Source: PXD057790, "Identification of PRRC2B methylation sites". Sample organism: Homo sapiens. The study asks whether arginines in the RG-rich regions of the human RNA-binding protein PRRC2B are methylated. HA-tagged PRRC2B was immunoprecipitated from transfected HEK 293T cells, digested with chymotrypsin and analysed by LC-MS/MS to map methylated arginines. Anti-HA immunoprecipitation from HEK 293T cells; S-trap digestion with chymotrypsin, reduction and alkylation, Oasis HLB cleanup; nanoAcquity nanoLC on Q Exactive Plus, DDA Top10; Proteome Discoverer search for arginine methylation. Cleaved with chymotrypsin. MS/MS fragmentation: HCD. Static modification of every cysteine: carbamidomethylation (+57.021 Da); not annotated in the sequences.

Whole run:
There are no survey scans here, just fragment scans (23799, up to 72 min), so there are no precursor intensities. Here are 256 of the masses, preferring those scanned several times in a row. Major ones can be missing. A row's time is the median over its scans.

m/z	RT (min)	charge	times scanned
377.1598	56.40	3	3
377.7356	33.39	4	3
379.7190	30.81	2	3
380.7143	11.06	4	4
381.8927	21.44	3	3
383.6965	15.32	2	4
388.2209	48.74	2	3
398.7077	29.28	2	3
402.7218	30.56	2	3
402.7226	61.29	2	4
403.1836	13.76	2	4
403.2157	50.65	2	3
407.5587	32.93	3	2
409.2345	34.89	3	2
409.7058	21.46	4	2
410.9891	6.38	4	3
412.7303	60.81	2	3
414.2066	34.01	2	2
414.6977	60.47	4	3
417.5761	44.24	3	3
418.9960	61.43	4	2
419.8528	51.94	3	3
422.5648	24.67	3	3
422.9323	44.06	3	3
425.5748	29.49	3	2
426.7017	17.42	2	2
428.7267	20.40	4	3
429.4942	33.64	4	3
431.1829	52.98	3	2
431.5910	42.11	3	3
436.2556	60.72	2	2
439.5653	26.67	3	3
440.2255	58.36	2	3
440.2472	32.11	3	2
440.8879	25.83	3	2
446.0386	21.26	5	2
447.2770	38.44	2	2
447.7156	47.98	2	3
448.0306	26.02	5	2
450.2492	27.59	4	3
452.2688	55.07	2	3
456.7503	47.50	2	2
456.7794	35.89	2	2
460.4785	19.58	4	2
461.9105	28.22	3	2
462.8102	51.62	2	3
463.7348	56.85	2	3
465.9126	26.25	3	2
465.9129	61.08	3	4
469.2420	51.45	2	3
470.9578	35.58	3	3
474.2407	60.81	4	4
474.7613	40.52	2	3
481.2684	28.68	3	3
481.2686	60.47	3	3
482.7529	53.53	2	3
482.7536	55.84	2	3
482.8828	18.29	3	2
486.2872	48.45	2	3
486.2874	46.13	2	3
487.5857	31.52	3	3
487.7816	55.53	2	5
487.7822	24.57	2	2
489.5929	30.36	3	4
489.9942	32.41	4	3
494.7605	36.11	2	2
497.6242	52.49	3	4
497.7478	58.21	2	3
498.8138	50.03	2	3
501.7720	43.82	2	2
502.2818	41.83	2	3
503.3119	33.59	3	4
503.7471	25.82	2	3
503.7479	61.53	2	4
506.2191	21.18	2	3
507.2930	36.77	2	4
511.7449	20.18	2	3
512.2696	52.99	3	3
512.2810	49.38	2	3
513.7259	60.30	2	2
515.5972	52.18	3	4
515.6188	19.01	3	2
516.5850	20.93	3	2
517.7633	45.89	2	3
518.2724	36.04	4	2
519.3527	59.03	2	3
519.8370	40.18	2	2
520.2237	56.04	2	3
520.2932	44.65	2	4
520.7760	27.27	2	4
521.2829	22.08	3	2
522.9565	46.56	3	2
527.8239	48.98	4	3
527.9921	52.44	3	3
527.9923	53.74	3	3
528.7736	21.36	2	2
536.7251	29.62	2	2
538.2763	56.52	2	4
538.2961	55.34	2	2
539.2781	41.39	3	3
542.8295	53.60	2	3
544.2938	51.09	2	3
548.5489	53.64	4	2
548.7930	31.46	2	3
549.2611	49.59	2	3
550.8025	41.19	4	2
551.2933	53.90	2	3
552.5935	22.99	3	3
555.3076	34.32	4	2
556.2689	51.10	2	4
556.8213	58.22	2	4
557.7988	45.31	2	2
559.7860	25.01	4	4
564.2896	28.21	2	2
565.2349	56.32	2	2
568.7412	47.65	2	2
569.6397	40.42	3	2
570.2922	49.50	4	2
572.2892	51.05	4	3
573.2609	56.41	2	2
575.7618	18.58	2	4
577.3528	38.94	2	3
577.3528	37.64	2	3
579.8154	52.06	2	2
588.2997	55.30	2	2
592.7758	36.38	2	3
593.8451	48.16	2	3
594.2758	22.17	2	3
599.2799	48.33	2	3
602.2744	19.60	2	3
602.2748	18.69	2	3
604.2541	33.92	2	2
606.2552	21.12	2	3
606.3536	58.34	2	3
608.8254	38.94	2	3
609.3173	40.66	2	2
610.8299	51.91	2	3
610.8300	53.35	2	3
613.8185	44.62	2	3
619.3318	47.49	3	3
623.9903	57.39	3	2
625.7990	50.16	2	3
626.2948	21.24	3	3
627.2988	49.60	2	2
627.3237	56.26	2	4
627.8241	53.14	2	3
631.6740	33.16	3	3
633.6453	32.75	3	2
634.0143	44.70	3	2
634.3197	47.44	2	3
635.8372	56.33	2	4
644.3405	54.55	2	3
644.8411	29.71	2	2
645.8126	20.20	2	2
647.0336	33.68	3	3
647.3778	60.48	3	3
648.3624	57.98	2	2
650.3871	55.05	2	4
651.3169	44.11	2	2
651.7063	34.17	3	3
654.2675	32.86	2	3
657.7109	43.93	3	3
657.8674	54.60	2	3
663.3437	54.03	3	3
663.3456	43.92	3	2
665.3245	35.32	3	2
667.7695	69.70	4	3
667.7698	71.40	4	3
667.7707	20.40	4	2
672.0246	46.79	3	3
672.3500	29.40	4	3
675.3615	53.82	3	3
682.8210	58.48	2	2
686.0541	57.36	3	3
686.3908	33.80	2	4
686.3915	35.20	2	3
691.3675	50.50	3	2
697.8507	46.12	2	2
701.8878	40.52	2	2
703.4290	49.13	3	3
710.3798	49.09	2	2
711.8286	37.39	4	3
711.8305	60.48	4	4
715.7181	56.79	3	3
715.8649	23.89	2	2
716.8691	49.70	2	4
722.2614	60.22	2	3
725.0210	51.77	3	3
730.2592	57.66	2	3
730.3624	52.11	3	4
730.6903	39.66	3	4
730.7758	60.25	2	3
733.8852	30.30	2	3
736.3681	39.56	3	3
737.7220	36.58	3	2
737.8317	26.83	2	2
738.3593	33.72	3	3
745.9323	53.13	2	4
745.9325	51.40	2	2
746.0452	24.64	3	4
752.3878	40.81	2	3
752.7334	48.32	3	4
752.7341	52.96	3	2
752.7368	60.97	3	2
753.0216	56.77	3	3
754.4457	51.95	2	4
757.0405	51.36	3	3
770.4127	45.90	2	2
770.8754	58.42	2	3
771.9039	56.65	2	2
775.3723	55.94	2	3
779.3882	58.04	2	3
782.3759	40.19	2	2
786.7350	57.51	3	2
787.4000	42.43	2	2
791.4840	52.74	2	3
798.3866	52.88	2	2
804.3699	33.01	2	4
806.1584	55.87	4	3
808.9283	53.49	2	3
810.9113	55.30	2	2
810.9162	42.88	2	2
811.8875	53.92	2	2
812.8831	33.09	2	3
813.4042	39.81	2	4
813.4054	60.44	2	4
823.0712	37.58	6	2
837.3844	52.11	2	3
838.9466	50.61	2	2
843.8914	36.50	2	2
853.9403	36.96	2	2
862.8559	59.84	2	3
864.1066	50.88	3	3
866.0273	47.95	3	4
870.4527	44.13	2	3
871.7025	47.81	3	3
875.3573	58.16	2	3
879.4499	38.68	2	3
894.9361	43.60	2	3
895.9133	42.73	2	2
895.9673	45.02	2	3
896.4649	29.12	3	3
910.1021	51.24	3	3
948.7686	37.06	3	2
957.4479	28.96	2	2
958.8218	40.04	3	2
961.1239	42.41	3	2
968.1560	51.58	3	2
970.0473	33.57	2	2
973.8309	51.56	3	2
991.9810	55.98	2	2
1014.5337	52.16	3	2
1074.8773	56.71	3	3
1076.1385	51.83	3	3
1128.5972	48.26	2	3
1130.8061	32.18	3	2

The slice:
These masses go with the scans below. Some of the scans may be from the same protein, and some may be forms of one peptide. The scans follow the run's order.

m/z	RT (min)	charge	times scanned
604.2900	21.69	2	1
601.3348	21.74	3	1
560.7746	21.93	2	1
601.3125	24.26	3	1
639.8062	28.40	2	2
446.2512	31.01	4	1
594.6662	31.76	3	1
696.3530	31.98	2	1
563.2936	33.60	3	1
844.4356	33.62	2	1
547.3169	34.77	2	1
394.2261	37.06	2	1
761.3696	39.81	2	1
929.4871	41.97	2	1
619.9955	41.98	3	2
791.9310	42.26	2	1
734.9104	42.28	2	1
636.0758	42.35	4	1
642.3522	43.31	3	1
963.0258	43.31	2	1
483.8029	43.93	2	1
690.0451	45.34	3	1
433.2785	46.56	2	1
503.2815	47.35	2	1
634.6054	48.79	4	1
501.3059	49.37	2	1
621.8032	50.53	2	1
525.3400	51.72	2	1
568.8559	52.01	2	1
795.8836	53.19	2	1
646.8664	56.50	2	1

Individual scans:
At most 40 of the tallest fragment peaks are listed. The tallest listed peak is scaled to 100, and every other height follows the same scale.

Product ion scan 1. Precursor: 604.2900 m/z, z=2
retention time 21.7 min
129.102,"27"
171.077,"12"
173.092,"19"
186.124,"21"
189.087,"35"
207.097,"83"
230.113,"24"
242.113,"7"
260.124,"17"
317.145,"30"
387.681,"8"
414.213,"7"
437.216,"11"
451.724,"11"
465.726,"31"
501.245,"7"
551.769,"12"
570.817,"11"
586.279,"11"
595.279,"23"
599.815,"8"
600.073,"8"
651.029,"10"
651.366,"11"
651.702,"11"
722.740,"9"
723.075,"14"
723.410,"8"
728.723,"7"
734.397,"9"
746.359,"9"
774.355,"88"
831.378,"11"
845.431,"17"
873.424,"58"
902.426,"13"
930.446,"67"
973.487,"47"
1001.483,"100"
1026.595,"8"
Candidates, best first:
1) LRCTGGEVGATS (strong)
Fragment assignments:
173.09  internal AT
189.09  y(2)-18
207.10  y(2)
230.11  internal GAT
260.12  y(3)-18
317.15  y(4)-18
387.68  b(7)(2+)
437.22  b(8)(2+)
465.73  b(9)(2+)
501.25  b(10)(2+)
551.77  b(11)(2+)
595.28  parent-18(2+)
746.36  a(7)
774.36  b(7)
845.43  a(8)
873.42  b(8)
930.45  b(9)
973.49  a(10)
1001.48  b(10)

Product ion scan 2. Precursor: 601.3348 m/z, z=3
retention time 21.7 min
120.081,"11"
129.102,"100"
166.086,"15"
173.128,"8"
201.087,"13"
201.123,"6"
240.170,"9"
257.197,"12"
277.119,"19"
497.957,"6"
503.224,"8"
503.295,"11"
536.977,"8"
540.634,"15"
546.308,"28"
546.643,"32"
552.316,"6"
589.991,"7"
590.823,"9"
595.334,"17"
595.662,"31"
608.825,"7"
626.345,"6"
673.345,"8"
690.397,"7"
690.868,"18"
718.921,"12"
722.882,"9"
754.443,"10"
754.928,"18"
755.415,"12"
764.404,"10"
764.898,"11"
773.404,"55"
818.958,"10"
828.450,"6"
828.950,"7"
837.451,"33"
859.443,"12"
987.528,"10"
Candidates, best first:
1) KKTVETQKSRIHAEF (very strong)
Fragment assignments:
120.08  F immonium
129.10  b(2)(2+)
166.09  y(1)
173.13  internal TV-28
201.09  internal AE
201.12  internal TV
240.17  b(2)-17
257.20  b(2)
277.12  y(2)-18
503.22  y(4)
595.33  parent-18(3+)
595.66  parent-17(3+)
608.83  y(10)(2+)
673.35  y(11)(2+)
718.92  b(12)(2+)
722.88  y(12)(2+)
754.44  b(13)(2+)
764.40  y(13)-18(2+)
764.90  y(13)-17(2+)
773.40  y(13)(2+)
818.96  b(14)(2+)
828.45  y(14)-18(2+)
828.95  y(14)-18(2+) M+1
837.45  y(14)(2+)
859.44  y(7)
987.53  y(8)

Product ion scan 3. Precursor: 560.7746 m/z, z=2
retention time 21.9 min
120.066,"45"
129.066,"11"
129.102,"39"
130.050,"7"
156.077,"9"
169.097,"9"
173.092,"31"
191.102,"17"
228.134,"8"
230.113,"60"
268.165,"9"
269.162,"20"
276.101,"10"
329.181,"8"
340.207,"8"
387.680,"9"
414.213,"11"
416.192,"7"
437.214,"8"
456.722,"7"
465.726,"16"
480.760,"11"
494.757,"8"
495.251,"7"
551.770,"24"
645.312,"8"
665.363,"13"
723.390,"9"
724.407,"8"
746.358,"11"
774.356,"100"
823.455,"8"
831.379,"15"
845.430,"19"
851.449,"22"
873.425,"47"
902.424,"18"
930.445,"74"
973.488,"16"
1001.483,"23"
Relative to scan 1, the neutral mass is about 87.03 Da lighter. The peaks in common include scan 1's b(7), b(7)(2+), b(8), b(8)(2+), b(9), b(9)(2+) and b(10). Moved by the same mass: that scan's y(2) to 120.07 (y(1) here).
Candidates, best first:
1) LRCTGGEVGAT (very strong)
Fragment assignments:
120.07  y(1)
129.07  internal GA
173.09  y(2)-18
191.10  y(2)
228.13  internal VGA
230.11  y(3)-18
329.18  y(4)-18
387.68  b(7)(2+)
437.21  b(8)(2+)
456.72  b(9)-18(2+)
465.73  b(9)(2+)
551.77  parent-18(2+)
645.31  b(6)
746.36  a(7)
774.36  b(7)
845.43  a(8)
873.43  b(8)
930.45  b(9)
973.49  a(10)
1001.48  b(10)

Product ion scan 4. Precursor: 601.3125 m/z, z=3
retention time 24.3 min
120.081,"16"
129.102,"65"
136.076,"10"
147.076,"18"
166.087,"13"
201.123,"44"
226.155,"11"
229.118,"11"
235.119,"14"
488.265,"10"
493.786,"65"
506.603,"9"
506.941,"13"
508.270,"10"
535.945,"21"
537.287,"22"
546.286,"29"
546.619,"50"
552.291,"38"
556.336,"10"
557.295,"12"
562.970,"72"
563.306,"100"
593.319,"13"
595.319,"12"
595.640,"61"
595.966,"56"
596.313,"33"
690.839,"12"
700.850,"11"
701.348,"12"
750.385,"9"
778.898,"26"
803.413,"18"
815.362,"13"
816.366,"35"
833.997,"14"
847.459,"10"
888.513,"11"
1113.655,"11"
Candidates, best first:
1) DLGVCRDSVRRKGHF (strong)
Fragment assignments:
120.08  F immonium
166.09  y(1)
201.12  a(2)
229.12  b(2)
488.27  y(4)
493.79  y(8)(2+)
562.97  y(14)(3+)
563.31  y(14)(3+) M+1
595.64  parent-17(3+)
700.85  y(11)-17(2+)
701.35  b(6)
778.90  y(13)-17(2+)
816.37  b(7)

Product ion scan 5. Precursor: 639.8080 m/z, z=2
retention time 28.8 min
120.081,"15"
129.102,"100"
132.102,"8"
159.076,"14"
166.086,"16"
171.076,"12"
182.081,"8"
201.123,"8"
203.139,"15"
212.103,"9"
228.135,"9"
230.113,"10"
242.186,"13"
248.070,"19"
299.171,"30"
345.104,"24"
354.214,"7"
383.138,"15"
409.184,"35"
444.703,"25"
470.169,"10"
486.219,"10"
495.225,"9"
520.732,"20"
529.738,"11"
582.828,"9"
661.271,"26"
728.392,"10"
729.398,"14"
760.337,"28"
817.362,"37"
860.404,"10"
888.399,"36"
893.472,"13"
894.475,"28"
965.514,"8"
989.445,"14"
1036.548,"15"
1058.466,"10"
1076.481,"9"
Candidates, best first:
1) RCTGGEVGATSAL (very strong)
Fragment assignments:
132.10  y(1)
203.14  y(2)
212.10  internal GAT-18
228.14  internal VGA
230.11  internal GAT
409.18  b(8)(2+)
444.70  b(9)(2+)
486.22  b(10)-18(2+)
495.23  b(10)(2+)
529.74  b(11)-18(2+)
661.27  b(6)
760.34  b(7)
817.36  b(8)
860.40  a(9)
888.40  b(9)
989.45  b(10)
1058.47  b(11)-18
1076.48  b(11)

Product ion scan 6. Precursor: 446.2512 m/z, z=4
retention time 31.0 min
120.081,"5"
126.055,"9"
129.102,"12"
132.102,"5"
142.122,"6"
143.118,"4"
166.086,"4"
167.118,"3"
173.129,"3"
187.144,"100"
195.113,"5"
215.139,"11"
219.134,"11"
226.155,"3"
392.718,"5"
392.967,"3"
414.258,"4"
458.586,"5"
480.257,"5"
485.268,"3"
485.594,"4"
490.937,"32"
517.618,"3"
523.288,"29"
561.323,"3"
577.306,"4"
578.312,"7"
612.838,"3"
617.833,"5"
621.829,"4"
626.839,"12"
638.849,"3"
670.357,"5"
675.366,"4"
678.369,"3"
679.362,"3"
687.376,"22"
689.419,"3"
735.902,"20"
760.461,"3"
Candidates, best first:
1) TIPPPKEQMAKDKVSL (very strong)
Fragment assignments:
132.10  y(1)
167.12  internal PP-28
187.14  a(2)
195.11  internal PP
215.14  b(2)
219.13  y(2)
226.16  internal PK
392.72  y(14)(4+)
392.97  y(14)(4+) M+1
458.59  y(12)(3+)
490.94  y(13)(3+)
523.29  y(14)(3+)
561.32  y(5)
638.85  y(11)(2+)
678.37  y(12)-18(2+)
687.38  y(12)(2+)
689.42  y(6)
735.90  y(13)(2+)
760.46  y(7)

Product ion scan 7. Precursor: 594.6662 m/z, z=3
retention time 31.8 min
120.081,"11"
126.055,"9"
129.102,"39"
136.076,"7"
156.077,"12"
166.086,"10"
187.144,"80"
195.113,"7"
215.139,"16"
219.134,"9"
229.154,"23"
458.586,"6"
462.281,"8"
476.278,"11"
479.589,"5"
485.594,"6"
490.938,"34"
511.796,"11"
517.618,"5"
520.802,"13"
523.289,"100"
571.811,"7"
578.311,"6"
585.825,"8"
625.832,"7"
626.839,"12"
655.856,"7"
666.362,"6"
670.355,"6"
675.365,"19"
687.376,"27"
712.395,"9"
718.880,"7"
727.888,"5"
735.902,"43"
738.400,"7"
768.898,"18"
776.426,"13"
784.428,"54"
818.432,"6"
Same neutral mass as scan 6, in a different charge state. Shared peaks include scan 6's b(2), y(2), y(12)(2+), y(13)(2+), y(13)(3+) and y(14)(3+).
Candidates, best first:
1) TIPPPKEQMAKDKVSL (strong)
Fragment assignments:
187.14  a(2)
215.14  b(2)
219.13  y(2)
490.94  y(13)(3+)
523.29  y(14)(3+)
687.38  y(12)(2+)
735.90  y(13)(2+)
784.43  y(14)(2+)

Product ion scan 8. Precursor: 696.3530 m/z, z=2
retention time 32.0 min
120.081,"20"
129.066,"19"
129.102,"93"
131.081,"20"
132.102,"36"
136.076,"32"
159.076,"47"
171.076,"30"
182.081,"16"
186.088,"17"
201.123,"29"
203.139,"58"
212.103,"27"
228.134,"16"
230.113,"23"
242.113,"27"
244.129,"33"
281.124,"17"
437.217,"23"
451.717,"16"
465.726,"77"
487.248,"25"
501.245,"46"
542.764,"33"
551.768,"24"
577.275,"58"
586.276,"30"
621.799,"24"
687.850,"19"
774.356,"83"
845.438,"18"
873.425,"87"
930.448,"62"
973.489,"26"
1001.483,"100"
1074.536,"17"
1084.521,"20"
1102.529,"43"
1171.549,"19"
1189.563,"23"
Relative to scan 5, this peptide measures about 113.09 Da heavier. The peaks in common include that scan's y(1) and y(2). Shifted by that mass, divided by the ion's charge: that scan's b(6) to 774.36 (b(7) here), b(7) to 873.43 (b(8) here), b(8) to 930.45 (b(9) here), b(8)(2+) to 465.73 (b(9)(2+) here), b(9) to 1001.48 (b(10) here).
Candidates, best first:
1) LRCTGGEVGATSAL (very strong)
Fragment assignments:
129.07  internal GA
131.08  internal TG-28
132.10  y(1)
159.08  internal TG
203.14  y(2)
212.10  internal GAT-18
228.13  internal VGA
230.11  internal GAT
437.22  b(8)(2+)
465.73  b(9)(2+)
501.25  b(10)(2+)
542.76  b(11)-18(2+)
551.77  b(11)(2+)
586.28  b(12)-18(2+)
621.80  b(13)-18(2+)
774.36  b(7)
873.43  b(8)
930.45  b(9)
973.49  a(10)
1001.48  b(10)
1074.54  a(11)
1084.52  b(11)-18
1102.53  b(11)
1171.55  b(12)-18
1189.56  b(12)

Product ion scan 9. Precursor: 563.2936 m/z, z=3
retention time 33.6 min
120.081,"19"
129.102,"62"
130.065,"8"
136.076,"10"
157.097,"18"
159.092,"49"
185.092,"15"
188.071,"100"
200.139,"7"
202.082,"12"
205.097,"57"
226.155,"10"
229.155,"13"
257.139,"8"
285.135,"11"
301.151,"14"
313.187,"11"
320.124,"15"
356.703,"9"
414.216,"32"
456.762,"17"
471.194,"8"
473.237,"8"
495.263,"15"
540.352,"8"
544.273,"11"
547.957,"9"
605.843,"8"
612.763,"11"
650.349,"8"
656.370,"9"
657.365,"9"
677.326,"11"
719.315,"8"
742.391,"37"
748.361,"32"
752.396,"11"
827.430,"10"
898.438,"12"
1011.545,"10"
Candidates, best first:
1) SPKKVGDDIAKATGDW (very strong)
Fragment assignments:
157.10  b(3)(2+)
159.09  W immonium
185.09  b(2)
200.14  internal AK
205.10  y(1)
226.16  internal PK
313.19  b(3)
320.12  y(2)
356.70  b(7)(2+)
414.22  b(8)(2+)
540.35  b(5)
605.84  b(12)(2+)
656.37  b(13)(2+)
677.33  y(6)
742.39  b(15)(2+)
748.36  y(7)
752.40  y(14)(2+)
827.43  b(8)
1011.55  b(10)

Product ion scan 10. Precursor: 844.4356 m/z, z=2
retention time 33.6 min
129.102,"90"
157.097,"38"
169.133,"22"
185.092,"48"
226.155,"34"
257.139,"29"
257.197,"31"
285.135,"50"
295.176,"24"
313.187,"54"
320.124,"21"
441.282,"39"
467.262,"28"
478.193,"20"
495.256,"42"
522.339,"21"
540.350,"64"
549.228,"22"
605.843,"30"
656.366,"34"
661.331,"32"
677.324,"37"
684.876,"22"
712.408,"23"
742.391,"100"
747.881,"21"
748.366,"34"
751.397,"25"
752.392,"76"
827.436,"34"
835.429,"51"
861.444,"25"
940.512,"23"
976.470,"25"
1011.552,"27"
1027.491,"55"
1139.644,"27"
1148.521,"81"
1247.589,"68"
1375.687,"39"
Same neutral mass as scan 9, at another charge and at about the same time. Shared peaks include that scan's b(10), b(12)(2+), b(13)(2+), b(15)(2+), y(2), y(6), y(7) and y(14)(2+).
Candidates, best first:
1) SPKKVGDDIAKATGDW (very strong)
Fragment assignments:
157.10  a(2)
185.09  b(2)
226.16  internal PK
257.20  internal KK
295.18  b(3)-18
313.19  b(3)
320.12  y(2)
441.28  b(4)
478.19  y(4)
522.34  b(5)-18
540.35  b(5)
549.23  y(5)
605.84  b(12)(2+)
656.37  b(13)(2+)
677.32  y(6)
684.88  b(14)(2+)
742.39  b(15)(2+)
748.37  y(7)
752.39  y(14)(2+)
835.43  parent-18(2+)
861.44  y(8)
940.51  b(9)
976.47  y(9)
1011.55  b(10)
1139.64  b(11)
1148.52  y(11)
1247.59  y(12)
1375.69  y(13)

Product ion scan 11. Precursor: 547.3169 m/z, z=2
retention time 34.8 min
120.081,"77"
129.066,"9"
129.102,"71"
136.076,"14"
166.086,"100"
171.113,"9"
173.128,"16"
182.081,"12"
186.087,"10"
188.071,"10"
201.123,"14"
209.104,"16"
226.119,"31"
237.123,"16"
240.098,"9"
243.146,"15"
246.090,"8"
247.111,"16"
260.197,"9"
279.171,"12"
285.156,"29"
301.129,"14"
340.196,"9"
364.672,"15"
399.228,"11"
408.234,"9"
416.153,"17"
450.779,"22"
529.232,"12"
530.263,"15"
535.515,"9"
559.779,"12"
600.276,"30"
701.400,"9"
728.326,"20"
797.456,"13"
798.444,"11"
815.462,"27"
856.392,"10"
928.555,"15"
Candidates, best first:
1) KKELQTSIF (weak)
Fragment assignments:
120.08  F immonium
166.09  y(1)
279.17  y(2)
399.23  b(7)-18(2+)
408.23  b(7)(2+)
797.46  b(7)-18
815.46  b(7)
928.56  b(8)

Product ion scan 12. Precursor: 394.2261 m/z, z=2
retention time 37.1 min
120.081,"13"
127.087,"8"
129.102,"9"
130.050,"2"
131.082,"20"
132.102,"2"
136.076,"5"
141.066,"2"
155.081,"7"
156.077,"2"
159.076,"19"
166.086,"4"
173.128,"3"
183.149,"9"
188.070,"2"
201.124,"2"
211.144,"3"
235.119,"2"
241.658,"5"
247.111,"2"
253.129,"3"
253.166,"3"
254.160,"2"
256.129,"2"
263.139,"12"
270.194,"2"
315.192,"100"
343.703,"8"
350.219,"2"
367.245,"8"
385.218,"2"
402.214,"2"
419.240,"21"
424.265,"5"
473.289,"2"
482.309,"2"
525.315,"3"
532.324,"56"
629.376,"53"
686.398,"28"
Candidates, best first:
1) TGPLRPF (very strong)
Fragment assignments:
120.08  F immonium
127.09  internal GP-28
131.08  a(2)
141.07  b(2)-18
155.08  internal GP
159.08  b(2)
166.09  y(1)
183.15  internal PL-28
211.14  internal PL
254.16  internal RP
256.13  b(3)
263.14  y(2)
270.19  internal LR
315.19  y(5)(2+)
343.70  y(6)(2+)
367.25  internal PLR
385.22  parent-18(2+)
402.21  y(3)-17
419.24  y(3)
424.27  internal GPLR
525.32  b(5)
532.32  y(4)
629.38  y(5)
686.40  y(6)

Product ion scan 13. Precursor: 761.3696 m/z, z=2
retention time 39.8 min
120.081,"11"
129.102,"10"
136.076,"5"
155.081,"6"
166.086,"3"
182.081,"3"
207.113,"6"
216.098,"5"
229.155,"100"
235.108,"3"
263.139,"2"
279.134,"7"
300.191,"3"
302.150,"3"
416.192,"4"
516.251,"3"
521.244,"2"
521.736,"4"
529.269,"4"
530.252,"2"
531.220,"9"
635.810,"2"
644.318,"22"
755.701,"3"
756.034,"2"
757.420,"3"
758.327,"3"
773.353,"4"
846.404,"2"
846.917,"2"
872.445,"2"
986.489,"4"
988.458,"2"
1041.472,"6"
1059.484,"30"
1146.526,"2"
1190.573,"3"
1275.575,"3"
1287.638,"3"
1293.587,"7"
Candidates, best first:
1) FSPGFNDGGKNTAPL (very strong)
Fragment assignments:
120.08  F immonium
155.08  internal PG
207.11  a(2)
216.10  internal NT
229.16  y(2)
235.11  b(2)
300.19  y(3)
302.15  internal PGF
416.19  internal PGFN
531.22  internal PGFND
635.81  y(13)-17(2+)
644.32  y(13)(2+)
757.42  y(8)
872.45  y(9)
986.49  y(10)
1190.57  y(12)
1275.58  b(13)-18
1287.64  y(13)
1293.59  b(13)

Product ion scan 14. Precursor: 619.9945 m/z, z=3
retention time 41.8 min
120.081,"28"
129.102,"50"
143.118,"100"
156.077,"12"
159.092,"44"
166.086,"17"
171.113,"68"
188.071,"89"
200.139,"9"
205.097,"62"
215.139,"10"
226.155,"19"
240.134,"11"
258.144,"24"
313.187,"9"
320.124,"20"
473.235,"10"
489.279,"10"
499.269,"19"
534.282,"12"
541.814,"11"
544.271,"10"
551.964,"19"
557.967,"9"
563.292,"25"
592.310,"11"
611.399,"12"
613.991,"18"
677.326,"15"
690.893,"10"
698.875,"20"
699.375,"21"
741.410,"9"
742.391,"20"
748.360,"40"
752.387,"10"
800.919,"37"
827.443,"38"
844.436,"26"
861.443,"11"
Relative to scan 9, this peptide measures about 170.10 Da heavier. The peaks in common include that scan's y(1), y(2), y(6), y(7) and y(14)(2+). Moved by the same mass, divided by the ion's charge: scan 9's b(8)(2+) to 499.27 (b(10)(2+) here), b(12)(2+) to 690.89 (b(14)(2+) here), b(15)(2+) to 827.44 (b(17)(2+) here).
Candidates, best first:
1) GLSPKKVGDDIAKATGDW (very strong)
Fragment assignments:
143.12  a(2)
159.09  W immonium
171.11  b(2)
200.14  internal AK
205.10  y(1)
226.16  internal PK
240.13  b(3)-18
258.14  b(3)
313.19  internal SPK
320.12  y(2)
499.27  b(10)(2+)
534.28  y(15)(3+)
563.29  y(16)(3+)
613.99  parent-18(3+)
677.33  y(6)
690.89  b(14)(2+)
748.36  y(7)
752.39  y(14)(2+)
800.92  y(15)(2+)
827.44  b(17)(2+)
844.44  y(16)(2+)
861.44  y(8)

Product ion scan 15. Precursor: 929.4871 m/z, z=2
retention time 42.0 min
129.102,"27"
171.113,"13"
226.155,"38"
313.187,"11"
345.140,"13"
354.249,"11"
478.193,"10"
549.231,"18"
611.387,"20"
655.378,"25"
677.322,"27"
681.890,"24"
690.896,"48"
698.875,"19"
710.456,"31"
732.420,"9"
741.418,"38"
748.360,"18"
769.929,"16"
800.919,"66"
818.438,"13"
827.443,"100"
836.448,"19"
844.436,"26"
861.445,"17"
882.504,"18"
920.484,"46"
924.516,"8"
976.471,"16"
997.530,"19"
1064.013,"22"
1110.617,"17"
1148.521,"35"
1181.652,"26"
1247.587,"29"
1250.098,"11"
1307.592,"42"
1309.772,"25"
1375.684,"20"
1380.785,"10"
The same neutral mass as scan 14, at another charge and at about the same time. Shared peaks include that scan's b(2), b(14)(2+), b(17)(2+), y(6), y(7), y(8), y(15)(2+) and y(16)(2+).
Candidates, best first:
1) GLSPKKVGDDIAKATGDW (very strong)
Fragment assignments:
171.11  b(2)
226.16  internal PK
313.19  internal SPK
345.14  internal ATGD
354.25  internal PKK
478.19  y(4)
549.23  y(5)
611.39  b(6)
655.38  b(13)(2+)
677.32  y(6)
681.89  b(14)-18(2+)
690.90  b(14)(2+)
710.46  b(7)
732.42  b(15)-18(2+)
741.42  b(15)(2+)
748.36  y(7)
769.93  b(16)(2+)
800.92  y(15)(2+)
818.44  b(17)-18(2+)
827.44  b(17)(2+)
844.44  y(16)(2+)
861.45  y(8)
882.50  b(9)
920.48  parent-18(2+)
976.47  y(9)
997.53  b(10)
1110.62  b(11)
1148.52  y(11)
1181.65  b(12)
1247.59  y(12)
1375.68  y(13)
1380.79  b(14)

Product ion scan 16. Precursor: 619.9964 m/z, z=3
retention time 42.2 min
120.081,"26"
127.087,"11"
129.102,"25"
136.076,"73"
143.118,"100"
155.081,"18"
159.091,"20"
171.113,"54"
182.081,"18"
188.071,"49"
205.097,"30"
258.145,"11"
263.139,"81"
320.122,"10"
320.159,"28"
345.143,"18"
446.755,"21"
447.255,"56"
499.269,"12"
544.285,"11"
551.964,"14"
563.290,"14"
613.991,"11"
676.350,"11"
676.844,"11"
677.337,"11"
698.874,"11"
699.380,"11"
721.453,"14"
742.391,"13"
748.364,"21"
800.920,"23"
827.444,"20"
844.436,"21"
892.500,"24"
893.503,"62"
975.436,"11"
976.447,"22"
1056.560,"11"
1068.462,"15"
The same precursor as scan 14 and at about the same time. Recurring here: scan 14's b(10)(2+), b(17)(2+), y(1), y(2), y(7), y(15)(2+), y(16)(2+) and y(16)(3+).
Candidates, best first:
1) GLSPKKVGDDIAKATGDW (strong)
Fragment assignments:
143.12  a(2)
159.09  W immonium
171.11  b(2)
205.10  y(1)
258.15  b(3)
320.12  y(2)
345.14  internal ATGD
499.27  b(10)(2+)
563.29  y(16)(3+)
613.99  parent-18(3+)
748.36  y(7)
800.92  y(15)(2+)
827.44  b(17)(2+)
844.44  y(16)(2+)

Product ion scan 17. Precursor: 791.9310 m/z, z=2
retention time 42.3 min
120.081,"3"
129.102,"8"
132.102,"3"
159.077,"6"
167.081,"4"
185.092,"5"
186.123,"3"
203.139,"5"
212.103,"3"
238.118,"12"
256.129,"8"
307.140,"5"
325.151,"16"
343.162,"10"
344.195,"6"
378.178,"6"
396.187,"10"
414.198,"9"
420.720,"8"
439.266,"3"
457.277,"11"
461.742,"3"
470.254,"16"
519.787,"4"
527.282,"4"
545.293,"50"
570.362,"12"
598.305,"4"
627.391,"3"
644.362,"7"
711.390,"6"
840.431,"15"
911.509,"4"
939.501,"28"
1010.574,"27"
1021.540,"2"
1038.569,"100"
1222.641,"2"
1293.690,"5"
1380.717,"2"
Candidates, best first:
1) NRQAQIEVVPSASAL (very strong)
Fragment assignments:
132.10  y(1)
159.08  internal SA
167.08  internal PS-18
185.09  internal PS
203.14  y(2)
238.12  internal PSA-18
256.13  internal PSA
343.16  internal PSAS
414.20  internal PSASA
420.72  b(7)(2+)
461.74  b(8)-17(2+)
519.79  b(9)(2+)
527.28  y(6)-18
545.29  y(6)
598.31  b(5)
644.36  y(7)
711.39  b(6)
840.43  b(7)
911.51  a(8)
939.50  b(8)
1010.57  a(9)
1021.54  b(9)-17
1038.57  b(9)
1293.69  b(12)
1380.72  b(13)

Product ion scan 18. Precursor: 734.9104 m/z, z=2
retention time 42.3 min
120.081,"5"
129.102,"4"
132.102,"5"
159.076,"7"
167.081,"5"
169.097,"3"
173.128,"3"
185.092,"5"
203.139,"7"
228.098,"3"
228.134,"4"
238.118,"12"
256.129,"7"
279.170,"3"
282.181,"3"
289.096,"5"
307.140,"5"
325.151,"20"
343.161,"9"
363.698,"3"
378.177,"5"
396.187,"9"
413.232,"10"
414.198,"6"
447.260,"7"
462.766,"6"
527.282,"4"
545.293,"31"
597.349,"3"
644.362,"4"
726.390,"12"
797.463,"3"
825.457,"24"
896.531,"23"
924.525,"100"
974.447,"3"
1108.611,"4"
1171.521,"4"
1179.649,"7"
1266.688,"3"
Compared with scan 17, this peptide measures about 114.04 Da lighter. Shared peaks include that scan's y(1), y(2), y(6) and y(7). Moved by the same mass, divided by the ion's charge: that scan's b(6) to 597.35 (b(5) here), b(7) to 726.39 (b(6) here), b(8) to 825.46 (b(7) here), b(9) to 924.53 (b(8) here), b(9)(2+) to 462.77 (b(8)(2+) here).
Candidates, best first:
1) RQAQIEVVPSASAL (very strong)
Fragment assignments:
132.10  y(1)
159.08  internal SA
167.08  internal PS-18
185.09  internal PS
203.14  y(2)
238.12  internal PSA-18
256.13  internal PSA
343.16  internal PSAS
413.23  b(7)(2+)
414.20  internal PSASA
462.77  b(8)(2+)
527.28  y(6)-18
545.29  y(6)
597.35  b(5)
644.36  y(7)
726.39  b(6)
797.46  a(7)
825.46  b(7)
896.53  a(8)
924.53  b(8)
1108.61  b(10)
1179.65  b(11)
1266.69  b(12)

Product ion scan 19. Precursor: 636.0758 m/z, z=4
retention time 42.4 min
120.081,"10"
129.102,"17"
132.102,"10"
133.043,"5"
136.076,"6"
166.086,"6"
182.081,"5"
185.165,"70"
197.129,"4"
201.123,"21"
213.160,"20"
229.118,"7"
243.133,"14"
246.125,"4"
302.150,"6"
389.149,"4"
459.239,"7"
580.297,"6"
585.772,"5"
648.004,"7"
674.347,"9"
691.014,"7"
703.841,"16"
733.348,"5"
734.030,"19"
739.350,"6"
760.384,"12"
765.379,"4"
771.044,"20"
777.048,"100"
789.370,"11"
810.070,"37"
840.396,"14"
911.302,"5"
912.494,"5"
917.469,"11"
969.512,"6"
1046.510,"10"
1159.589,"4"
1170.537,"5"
Candidates, best first:
1) LVEEEQRQLQELEKDEREQL (very strong)
Fragment assignments:
132.10  y(1)
185.17  a(2)
201.12  internal VE-28
213.16  b(2)
229.12  internal VE
243.13  y(2)-17
459.24  y(7)(2+)
580.30  y(9)(2+)
648.00  y(15)(3+)
674.35  y(5)
691.01  y(16)(3+)
734.03  y(17)(3+)
777.05  y(18)(3+)
789.37  y(6)
810.07  y(19)(3+)
917.47  y(7)
1046.51  y(8)
1159.59  y(9)

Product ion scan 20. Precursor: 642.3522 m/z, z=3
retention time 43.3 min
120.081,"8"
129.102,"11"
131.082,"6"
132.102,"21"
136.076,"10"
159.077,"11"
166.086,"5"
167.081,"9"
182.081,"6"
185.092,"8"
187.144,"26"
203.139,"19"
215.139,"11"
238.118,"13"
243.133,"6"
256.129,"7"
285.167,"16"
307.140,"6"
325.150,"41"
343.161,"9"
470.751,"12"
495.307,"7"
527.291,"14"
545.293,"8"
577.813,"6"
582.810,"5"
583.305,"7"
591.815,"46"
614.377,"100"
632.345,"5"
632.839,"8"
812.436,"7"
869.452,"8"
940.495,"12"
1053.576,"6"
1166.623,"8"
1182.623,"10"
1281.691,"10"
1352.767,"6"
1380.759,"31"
Compared with scan 17, this peptide measures about 342.19 Da heavier. Recurring here: scan 17's y(1), y(2) and y(6). Moved by the same mass, divided by the ion's charge: scan 17's b(5) to 940.50 (b(8) here), b(6) to 1053.58 (b(9) here), b(7) to 1182.62 (b(10) here), b(7)(2+) to 591.82 (b(10)(2+) here), b(8) to 1281.69 (b(11) here).
Candidates, best first:
1) TIQNRQAQIEVVPSASAL (very strong)
Fragment assignments:
131.08  internal SA-28
132.10  y(1)
159.08  internal SA
167.08  internal PS-18
185.09  internal PS
187.14  a(2)
203.14  y(2)
215.14  b(2)
238.12  internal PSA-18
243.13  internal IE
256.13  internal PSA
285.17  internal RQ
343.16  internal PSAS
470.75  b(8)(2+)
527.29  b(9)(2+)
545.29  y(6)
582.81  b(10)-18(2+)
583.31  b(10)-17(2+)
591.82  b(10)(2+)
632.35  b(11)-18(2+)
632.84  b(11)-17(2+)
812.44  b(7)
940.50  b(8)
1053.58  b(9)
1182.62  b(10)
1281.69  b(11)
1352.77  a(12)
1380.76  b(12)

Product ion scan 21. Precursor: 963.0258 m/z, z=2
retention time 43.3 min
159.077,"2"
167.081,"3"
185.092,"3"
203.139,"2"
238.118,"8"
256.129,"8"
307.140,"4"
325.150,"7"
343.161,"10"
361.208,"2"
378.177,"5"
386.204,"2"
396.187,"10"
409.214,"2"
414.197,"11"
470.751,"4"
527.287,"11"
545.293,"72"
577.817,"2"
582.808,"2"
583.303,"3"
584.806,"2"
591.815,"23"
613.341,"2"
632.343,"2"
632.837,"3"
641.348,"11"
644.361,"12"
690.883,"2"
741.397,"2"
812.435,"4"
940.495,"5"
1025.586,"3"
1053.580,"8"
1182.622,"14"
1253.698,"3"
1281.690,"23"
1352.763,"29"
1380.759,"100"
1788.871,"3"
The same neutral mass as scan 20, in a different charge state and at about the same time. The peaks in common include scan 20's b(8), b(9), b(10), b(10)(2+), b(11), b(12), y(2) and y(6).
Candidates, best first:
1) TIQNRQAQIEVVPSASAL (very strong)
Fragment assignments:
159.08  internal SA
167.08  internal PS-18
185.09  internal PS
203.14  y(2)
238.12  internal PSA-18
256.13  internal PSA
343.16  internal PSAS
361.21  y(4)
414.20  internal PSASA
545.29  y(6)
582.81  b(10)-18(2+)
583.30  b(10)-17(2+)
591.82  b(10)(2+)
613.34  b(5)
632.34  b(11)-18(2+)
632.84  b(11)-17(2+)
641.35  b(11)(2+)
644.36  y(7)
690.88  b(12)(2+)
741.40  b(6)
812.44  b(7)
940.50  b(8)
1025.59  a(9)
1053.58  b(9)
1182.62  b(10)
1253.70  a(11)
1281.69  b(11)
1352.76  a(12)
1380.76  b(12)

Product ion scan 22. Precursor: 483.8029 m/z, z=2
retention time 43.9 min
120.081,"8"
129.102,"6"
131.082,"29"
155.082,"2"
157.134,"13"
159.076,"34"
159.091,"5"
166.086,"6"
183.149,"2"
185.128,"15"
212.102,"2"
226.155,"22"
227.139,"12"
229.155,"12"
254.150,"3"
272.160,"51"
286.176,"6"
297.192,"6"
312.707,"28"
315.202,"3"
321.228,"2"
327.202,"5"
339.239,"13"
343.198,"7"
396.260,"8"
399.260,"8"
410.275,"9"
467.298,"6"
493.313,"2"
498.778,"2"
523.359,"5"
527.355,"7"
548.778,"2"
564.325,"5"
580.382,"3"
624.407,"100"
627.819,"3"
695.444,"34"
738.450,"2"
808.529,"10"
Candidates, best first:
1) SALAPKIGPL (very strong)
Fragment assignments:
131.08  a(2)
155.08  internal GP
157.13  internal AL-28
159.08  b(2)
185.13  internal AL
226.16  internal PK
229.16  y(2)
254.15  b(3)-18
272.16  b(3)
286.18  y(3)
297.19  internal APK
312.71  y(6)(2+)
315.20  a(4)
339.24  internal PKI
343.20  b(4)
396.26  internal PKIG
399.26  y(4)
410.28  internal LAPK
493.31  internal PKIGP
527.36  y(5)
624.41  y(6)
695.44  y(7)
738.45  b(8)
808.53  y(8)

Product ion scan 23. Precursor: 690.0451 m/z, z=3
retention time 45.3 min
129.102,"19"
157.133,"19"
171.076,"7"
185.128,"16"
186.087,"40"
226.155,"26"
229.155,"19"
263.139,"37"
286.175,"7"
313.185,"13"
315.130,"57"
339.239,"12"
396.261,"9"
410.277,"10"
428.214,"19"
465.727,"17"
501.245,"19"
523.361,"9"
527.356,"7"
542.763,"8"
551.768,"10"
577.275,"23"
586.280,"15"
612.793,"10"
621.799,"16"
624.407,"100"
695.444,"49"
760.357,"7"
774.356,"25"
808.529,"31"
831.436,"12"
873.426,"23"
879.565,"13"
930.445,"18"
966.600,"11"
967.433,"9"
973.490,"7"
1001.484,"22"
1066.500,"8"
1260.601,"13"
Relative to scan 8, this peptide measures about 676.42 Da heavier. Recurring here: scan 8's b(7), b(8), b(9), b(9)(2+), b(10), b(10)(2+) and b(11)(2+). Moved by the same mass: that scan's y(1) to 808.53 (y(8) here), y(2) to 879.57 (y(9) here).
Candidates, best first:
1) LRCTGGEVGATSALAPKIGPL (very strong)
Fragment assignments:
157.13  internal AL-28
185.13  internal AL
226.16  internal PK
229.16  y(2)
286.18  y(3)
339.24  internal PKI
396.26  internal PKIG
410.28  internal LAPK
428.21  b(8)-18(2+)
465.73  b(9)(2+)
501.25  b(10)(2+)
527.36  y(5)
542.76  b(11)-18(2+)
551.77  b(11)(2+)
586.28  b(12)-18(2+)
621.80  b(13)-18(2+)
624.41  y(6)
695.44  y(7)
774.36  b(7)
808.53  y(8)
873.43  b(8)
879.57  y(9)
930.45  b(9)
966.60  y(10)
973.49  a(10)
1001.48  b(10)
1260.60  b(13)

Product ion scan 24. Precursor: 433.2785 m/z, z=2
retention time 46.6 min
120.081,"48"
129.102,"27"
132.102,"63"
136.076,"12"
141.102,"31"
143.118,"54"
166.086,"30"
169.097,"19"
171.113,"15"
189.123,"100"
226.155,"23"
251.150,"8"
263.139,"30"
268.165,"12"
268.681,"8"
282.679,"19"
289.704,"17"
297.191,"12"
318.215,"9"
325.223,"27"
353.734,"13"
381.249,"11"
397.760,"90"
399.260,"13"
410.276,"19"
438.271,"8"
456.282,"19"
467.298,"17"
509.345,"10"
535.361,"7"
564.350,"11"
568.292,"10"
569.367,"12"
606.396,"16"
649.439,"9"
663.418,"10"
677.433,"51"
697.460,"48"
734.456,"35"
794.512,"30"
Candidates, best first:
1) APKIGPLGL (very strong)
Fragment assignments:
132.10  y(1)
141.10  a(2)
169.10  b(2)
171.11  y(2)-18
189.12  y(2)
226.16  internal PK
268.17  internal IGP
282.68  b(6)(2+)
297.19  b(3)
381.25  y(4)-18
397.76  y(8)(2+)
399.26  y(4)
410.28  b(4)
456.28  y(5)
467.30  b(5)
564.35  b(6)
569.37  y(6)
606.40  internal PKIGPL
649.44  a(7)
677.43  b(7)
697.46  y(7)
734.46  b(8)
794.51  y(8)

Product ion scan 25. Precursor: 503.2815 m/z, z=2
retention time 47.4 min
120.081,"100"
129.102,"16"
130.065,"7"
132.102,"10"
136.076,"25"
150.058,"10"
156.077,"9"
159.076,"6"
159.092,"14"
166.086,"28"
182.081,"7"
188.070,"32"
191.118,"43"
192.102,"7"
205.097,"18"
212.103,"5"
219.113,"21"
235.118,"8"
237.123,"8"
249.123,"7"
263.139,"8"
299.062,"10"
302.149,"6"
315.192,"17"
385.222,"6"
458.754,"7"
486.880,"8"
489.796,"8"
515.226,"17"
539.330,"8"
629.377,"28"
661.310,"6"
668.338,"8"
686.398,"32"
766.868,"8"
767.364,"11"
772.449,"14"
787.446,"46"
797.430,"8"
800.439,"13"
Compared with scan 12, this peptide measures about 218.11 Da heavier. Recurring here: scan 12's y(1), y(2), y(5), y(5)(2+) and y(6).
Candidates, best first:
1) AFTGPLRPF (very strong)
Fragment assignments:
120.08  F immonium
159.08  internal TG
166.09  y(1)
191.12  a(2)
219.11  b(2)
249.12  internal FT
263.14  y(2)
302.15  b(3)-18
315.19  y(5)(2+)
385.22  y(7)-18(2+)
458.75  y(8)-18(2+)
629.38  y(5)
686.40  y(6)
787.45  y(7)

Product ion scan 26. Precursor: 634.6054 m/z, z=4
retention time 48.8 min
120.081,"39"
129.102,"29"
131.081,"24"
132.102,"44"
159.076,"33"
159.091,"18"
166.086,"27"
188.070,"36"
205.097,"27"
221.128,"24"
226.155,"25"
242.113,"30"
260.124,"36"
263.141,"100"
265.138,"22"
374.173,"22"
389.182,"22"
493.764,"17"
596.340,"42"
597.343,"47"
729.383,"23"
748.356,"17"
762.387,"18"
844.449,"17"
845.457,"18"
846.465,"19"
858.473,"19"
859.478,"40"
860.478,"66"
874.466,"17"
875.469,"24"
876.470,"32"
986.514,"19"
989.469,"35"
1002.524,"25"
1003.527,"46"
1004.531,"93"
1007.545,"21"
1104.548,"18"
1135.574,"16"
Candidates, best first:
1) APKIGPLGLSPKKVGDDIAKATGDW at M+1 (weak)
Fragment assignments:
159.09  W immonium
205.10  y(1)
748.36  y(7)
844.45  y(16)(2+)

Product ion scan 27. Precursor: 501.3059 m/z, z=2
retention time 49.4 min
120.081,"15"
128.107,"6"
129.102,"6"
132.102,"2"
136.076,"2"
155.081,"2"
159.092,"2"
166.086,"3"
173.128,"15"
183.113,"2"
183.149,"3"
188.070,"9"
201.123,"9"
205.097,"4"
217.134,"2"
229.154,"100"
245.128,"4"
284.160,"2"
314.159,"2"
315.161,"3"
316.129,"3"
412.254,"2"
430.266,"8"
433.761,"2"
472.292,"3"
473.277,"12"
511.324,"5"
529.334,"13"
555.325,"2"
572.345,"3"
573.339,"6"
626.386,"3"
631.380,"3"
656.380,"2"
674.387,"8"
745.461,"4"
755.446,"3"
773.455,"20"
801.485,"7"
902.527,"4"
Candidates, best first:
1) VTTKVPFPL (very strong)
Fragment assignments:
120.08  F immonium
132.10  y(1)
173.13  a(2)
183.11  b(2)-18
201.12  b(2)
217.13  internal PF-28
229.15  y(2)
245.13  internal PF
284.16  b(3)-18
412.25  b(4)-18
430.27  b(4)
472.29  internal KVPF
473.28  y(4)
511.32  b(5)-18
529.33  b(5)
572.35  y(5)
626.39  b(6)
745.46  a(7)
755.45  b(7)-18
773.46  b(7)
801.49  y(7)
902.53  y(8)

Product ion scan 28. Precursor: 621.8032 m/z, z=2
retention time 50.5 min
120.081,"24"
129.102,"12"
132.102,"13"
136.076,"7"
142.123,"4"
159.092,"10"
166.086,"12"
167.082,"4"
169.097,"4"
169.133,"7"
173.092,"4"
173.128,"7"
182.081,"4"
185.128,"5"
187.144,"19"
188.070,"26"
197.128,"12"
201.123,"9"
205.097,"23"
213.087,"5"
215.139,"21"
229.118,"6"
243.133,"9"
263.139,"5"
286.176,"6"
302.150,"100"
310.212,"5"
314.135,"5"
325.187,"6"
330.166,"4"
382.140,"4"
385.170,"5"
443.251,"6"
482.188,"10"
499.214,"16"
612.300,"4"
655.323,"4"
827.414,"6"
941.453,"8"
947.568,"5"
Candidates, best first:
1) ITLDPDTANPW (very strong)
Fragment assignments:
159.09  W immonium
173.09  internal TA
187.14  a(2)
197.13  b(2)-18
201.12  internal LD-28
205.10  y(1)
213.09  internal DP
215.14  b(2)
229.12  internal LD
302.15  y(2)
310.21  b(3)-18
314.14  internal PDT
330.17  internal TLD
385.17  internal PDTA
443.25  b(4)
499.21  internal PDTAN
655.32  b(6)
827.41  b(8)
941.45  b(9)

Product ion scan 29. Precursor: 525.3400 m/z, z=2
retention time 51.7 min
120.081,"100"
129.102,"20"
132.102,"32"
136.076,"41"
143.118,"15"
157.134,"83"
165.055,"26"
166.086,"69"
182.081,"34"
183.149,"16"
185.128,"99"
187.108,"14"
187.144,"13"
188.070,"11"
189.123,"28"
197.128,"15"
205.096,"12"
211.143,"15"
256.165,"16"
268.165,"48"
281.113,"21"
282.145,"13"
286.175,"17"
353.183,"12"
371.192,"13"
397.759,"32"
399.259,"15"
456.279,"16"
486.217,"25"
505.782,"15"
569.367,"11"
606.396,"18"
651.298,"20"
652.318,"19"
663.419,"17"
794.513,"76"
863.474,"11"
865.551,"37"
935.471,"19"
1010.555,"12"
Relative to scan 24, the neutral mass is about 184.12 Da heavier. The peaks in common include scan 24's y(1), y(2), y(4), y(5), y(6), y(8) and y(8)(2+).
Candidates, best first:
1) ALAPKIGPLGL (very strong)
Fragment assignments:
132.10  y(1)
157.13  a(2)
185.13  b(2)
189.12  y(2)
256.17  b(3)
268.17  internal IGP
397.76  y(8)(2+)
399.26  y(4)
456.28  y(5)
569.37  y(6)
606.40  internal PKIGPL
794.51  y(8)
865.55  y(9)

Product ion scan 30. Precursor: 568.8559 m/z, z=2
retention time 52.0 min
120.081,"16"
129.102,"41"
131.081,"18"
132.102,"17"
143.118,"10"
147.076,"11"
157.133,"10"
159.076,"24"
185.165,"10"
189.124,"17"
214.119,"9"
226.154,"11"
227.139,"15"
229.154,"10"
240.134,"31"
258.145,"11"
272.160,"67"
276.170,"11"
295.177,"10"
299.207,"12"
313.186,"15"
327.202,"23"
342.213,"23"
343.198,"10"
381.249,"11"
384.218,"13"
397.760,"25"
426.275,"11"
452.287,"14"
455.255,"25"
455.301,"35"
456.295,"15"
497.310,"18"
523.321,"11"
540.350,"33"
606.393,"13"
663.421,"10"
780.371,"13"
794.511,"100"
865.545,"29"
Against scan 29, this peptide measures about 87.03 Da heavier. Shared peaks include scan 29's y(1), y(2), y(8), y(8)(2+) and y(9). Shifted by that mass: that scan's b(2) to 272.16 (b(3) here), b(3) to 343.20 (b(4) here).
Candidates, best first:
1) SALAPKIGPLGL (strong)
Fragment assignments:
131.08  a(2)
132.10  y(1)
159.08  b(2)
189.12  y(2)
272.16  b(3)
299.21  internal KIG
343.20  b(4)
381.25  y(4)-18
397.76  y(8)(2+)
606.39  internal PKIGPL
663.42  b(7)-18
794.51  y(8)
865.55  y(9)

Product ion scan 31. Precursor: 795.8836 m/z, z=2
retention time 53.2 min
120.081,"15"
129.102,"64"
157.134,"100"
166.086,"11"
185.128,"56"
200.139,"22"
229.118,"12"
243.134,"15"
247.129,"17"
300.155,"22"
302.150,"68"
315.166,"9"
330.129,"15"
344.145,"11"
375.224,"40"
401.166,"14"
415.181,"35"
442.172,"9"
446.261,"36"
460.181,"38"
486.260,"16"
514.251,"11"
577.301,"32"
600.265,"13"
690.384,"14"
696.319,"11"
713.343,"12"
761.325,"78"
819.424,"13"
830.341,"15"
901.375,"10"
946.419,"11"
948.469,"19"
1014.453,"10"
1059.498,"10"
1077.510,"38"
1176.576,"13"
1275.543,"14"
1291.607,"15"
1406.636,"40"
Candidates, best first:
1) ALDDVEEELMAKDL (very strong)
Fragment assignments:
157.13  a(2)
185.13  b(2)
200.14  internal AK
229.12  y(2)-18
243.13  internal EL
247.13  y(2)
300.16  b(3)
315.17  internal AKD
330.13  internal DDV
344.15  internal LDD
375.22  y(3)
415.18  b(4)
446.26  y(4)
514.25  b(5)
577.30  y(5)
690.38  y(6)
819.42  y(7)
901.38  b(8)
948.47  y(8)
1014.45  b(9)
1059.50  y(9)-18
1077.51  y(9)
1176.58  y(10)
1291.61  y(11)
1406.64  y(12)

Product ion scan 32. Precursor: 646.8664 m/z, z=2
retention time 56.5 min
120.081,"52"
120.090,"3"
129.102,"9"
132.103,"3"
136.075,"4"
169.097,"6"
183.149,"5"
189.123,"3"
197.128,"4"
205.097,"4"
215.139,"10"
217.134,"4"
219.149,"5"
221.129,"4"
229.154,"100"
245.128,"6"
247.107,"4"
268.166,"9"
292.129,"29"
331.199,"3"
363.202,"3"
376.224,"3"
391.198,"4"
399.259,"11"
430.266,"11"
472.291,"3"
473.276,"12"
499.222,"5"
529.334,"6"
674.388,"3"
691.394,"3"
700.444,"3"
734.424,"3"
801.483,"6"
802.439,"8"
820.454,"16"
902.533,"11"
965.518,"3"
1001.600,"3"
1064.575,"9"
Compared with scan 27, this peptide measures about 291.12 Da heavier. The peaks in common include scan 27's y(1), y(2), y(4), y(7) and y(8). Moved by the same mass: scan 27's b(5) to 820.45 (b(8) here), b(7) to 1064.58 (b(10) here).
Candidates, best first:
1) SGFVTTKVPFPL (very strong)
Fragment assignments:
120.08  F immonium
132.10  y(1)
197.13  internal VP
205.10  internal GF
217.13  internal PF-28
229.15  y(2)
245.13  internal PF
292.13  b(3)
331.20  internal TTK
363.20  a(4)
376.22  y(3)
391.20  b(4)
430.27  internal VTTK
472.29  internal KVPF
473.28  y(4)
700.44  y(6)
801.48  y(7)
802.44  b(8)-18
820.45  b(8)
902.53  y(8)
1001.60  y(9)
1064.58  b(10)

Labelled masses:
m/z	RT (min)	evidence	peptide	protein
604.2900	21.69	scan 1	LRCTGGEVGATS	RPL12
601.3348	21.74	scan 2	KKTVETQKSRIHAEF	TRIM21
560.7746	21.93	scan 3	LRCTGGEVGAT	RPL12
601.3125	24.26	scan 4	DLGVCRDSVRRKGHF	TRIM21
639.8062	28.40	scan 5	RCTGGEVGATSAL	RPL12
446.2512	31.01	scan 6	TIPPPKEQMAKDKVSL	-
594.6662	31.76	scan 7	TIPPPKEQMAKDKVSL	-
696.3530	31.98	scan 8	LRCTGGEVGATSAL	RPL12
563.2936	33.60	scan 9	SPKKVGDDIAKATGDW	RPL12
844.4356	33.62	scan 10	SPKKVGDDIAKATGDW	RPL12
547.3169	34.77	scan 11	KKELQTSIF (uncertain)	EMC3, if the peptide is right
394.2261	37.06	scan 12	TGPLRPF	TRIM21
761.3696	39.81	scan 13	FSPGFNDGGKNTAPL	TRIM21
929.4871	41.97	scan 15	GLSPKKVGDDIAKATGDW	RPL12
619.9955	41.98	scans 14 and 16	GLSPKKVGDDIAKATGDW	RPL12
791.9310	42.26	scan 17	NRQAQIEVVPSASAL	RPL12
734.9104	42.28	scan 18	RQAQIEVVPSASAL	RPL12
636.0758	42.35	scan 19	LVEEEQRQLQELEKDEREQL	TRIM21
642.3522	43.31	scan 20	TIQNRQAQIEVVPSASAL	RPL12
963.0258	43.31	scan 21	TIQNRQAQIEVVPSASAL	RPL12
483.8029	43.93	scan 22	SALAPKIGPL	RPL12
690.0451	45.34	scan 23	LRCTGGEVGATSALAPKIGPL	RPL12
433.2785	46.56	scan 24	APKIGPLGL	RPL12
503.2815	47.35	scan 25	AFTGPLRPF	TRIM21
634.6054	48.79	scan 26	APKIGPLGLSPKKVGDDIAKATGDW at M+1 (uncertain)	RPL12, if the peptide is right
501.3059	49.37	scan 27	VTTKVPFPL	EMC3
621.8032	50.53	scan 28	ITLDPDTANPW	TRIM21
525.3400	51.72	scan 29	ALAPKIGPLGL	RPL12
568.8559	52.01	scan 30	SALAPKIGPLGL	RPL12
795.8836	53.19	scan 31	ALDDVEEELMAKDL	EMC3
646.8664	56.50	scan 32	SGFVTTKVPFPL	EMC3

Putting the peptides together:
- Scans 1, 3, 5, 8, 9, 10, 14, 15, 16, 17, 18, 20, 21, 22, 23, 24, 29 and 30: 14 peptides of Large ribosomal subunit protein uL11 (RPL12, P30050). These scans cover residues 15-53 and 63-80 of its 165 residues. Scan 26 may belong here too.
- Scans 2, 4, 12, 13, 19, 25 and 28: 7 peptides of E3 ubiquitin-protein ligase TRIM21 (TRIM21, P19474). These scans cover residues 168-182, 189-208, 289-299, 355-369 and 437-460 of its 475 residues.
- Scans 27, 31 and 32: 3 peptides of ER membrane protein complex subunit 3 (EMC3, Q9P0I2). These scans cover residues 133-144 and 233-246 of its 261 residues. Scan 11 may belong here too.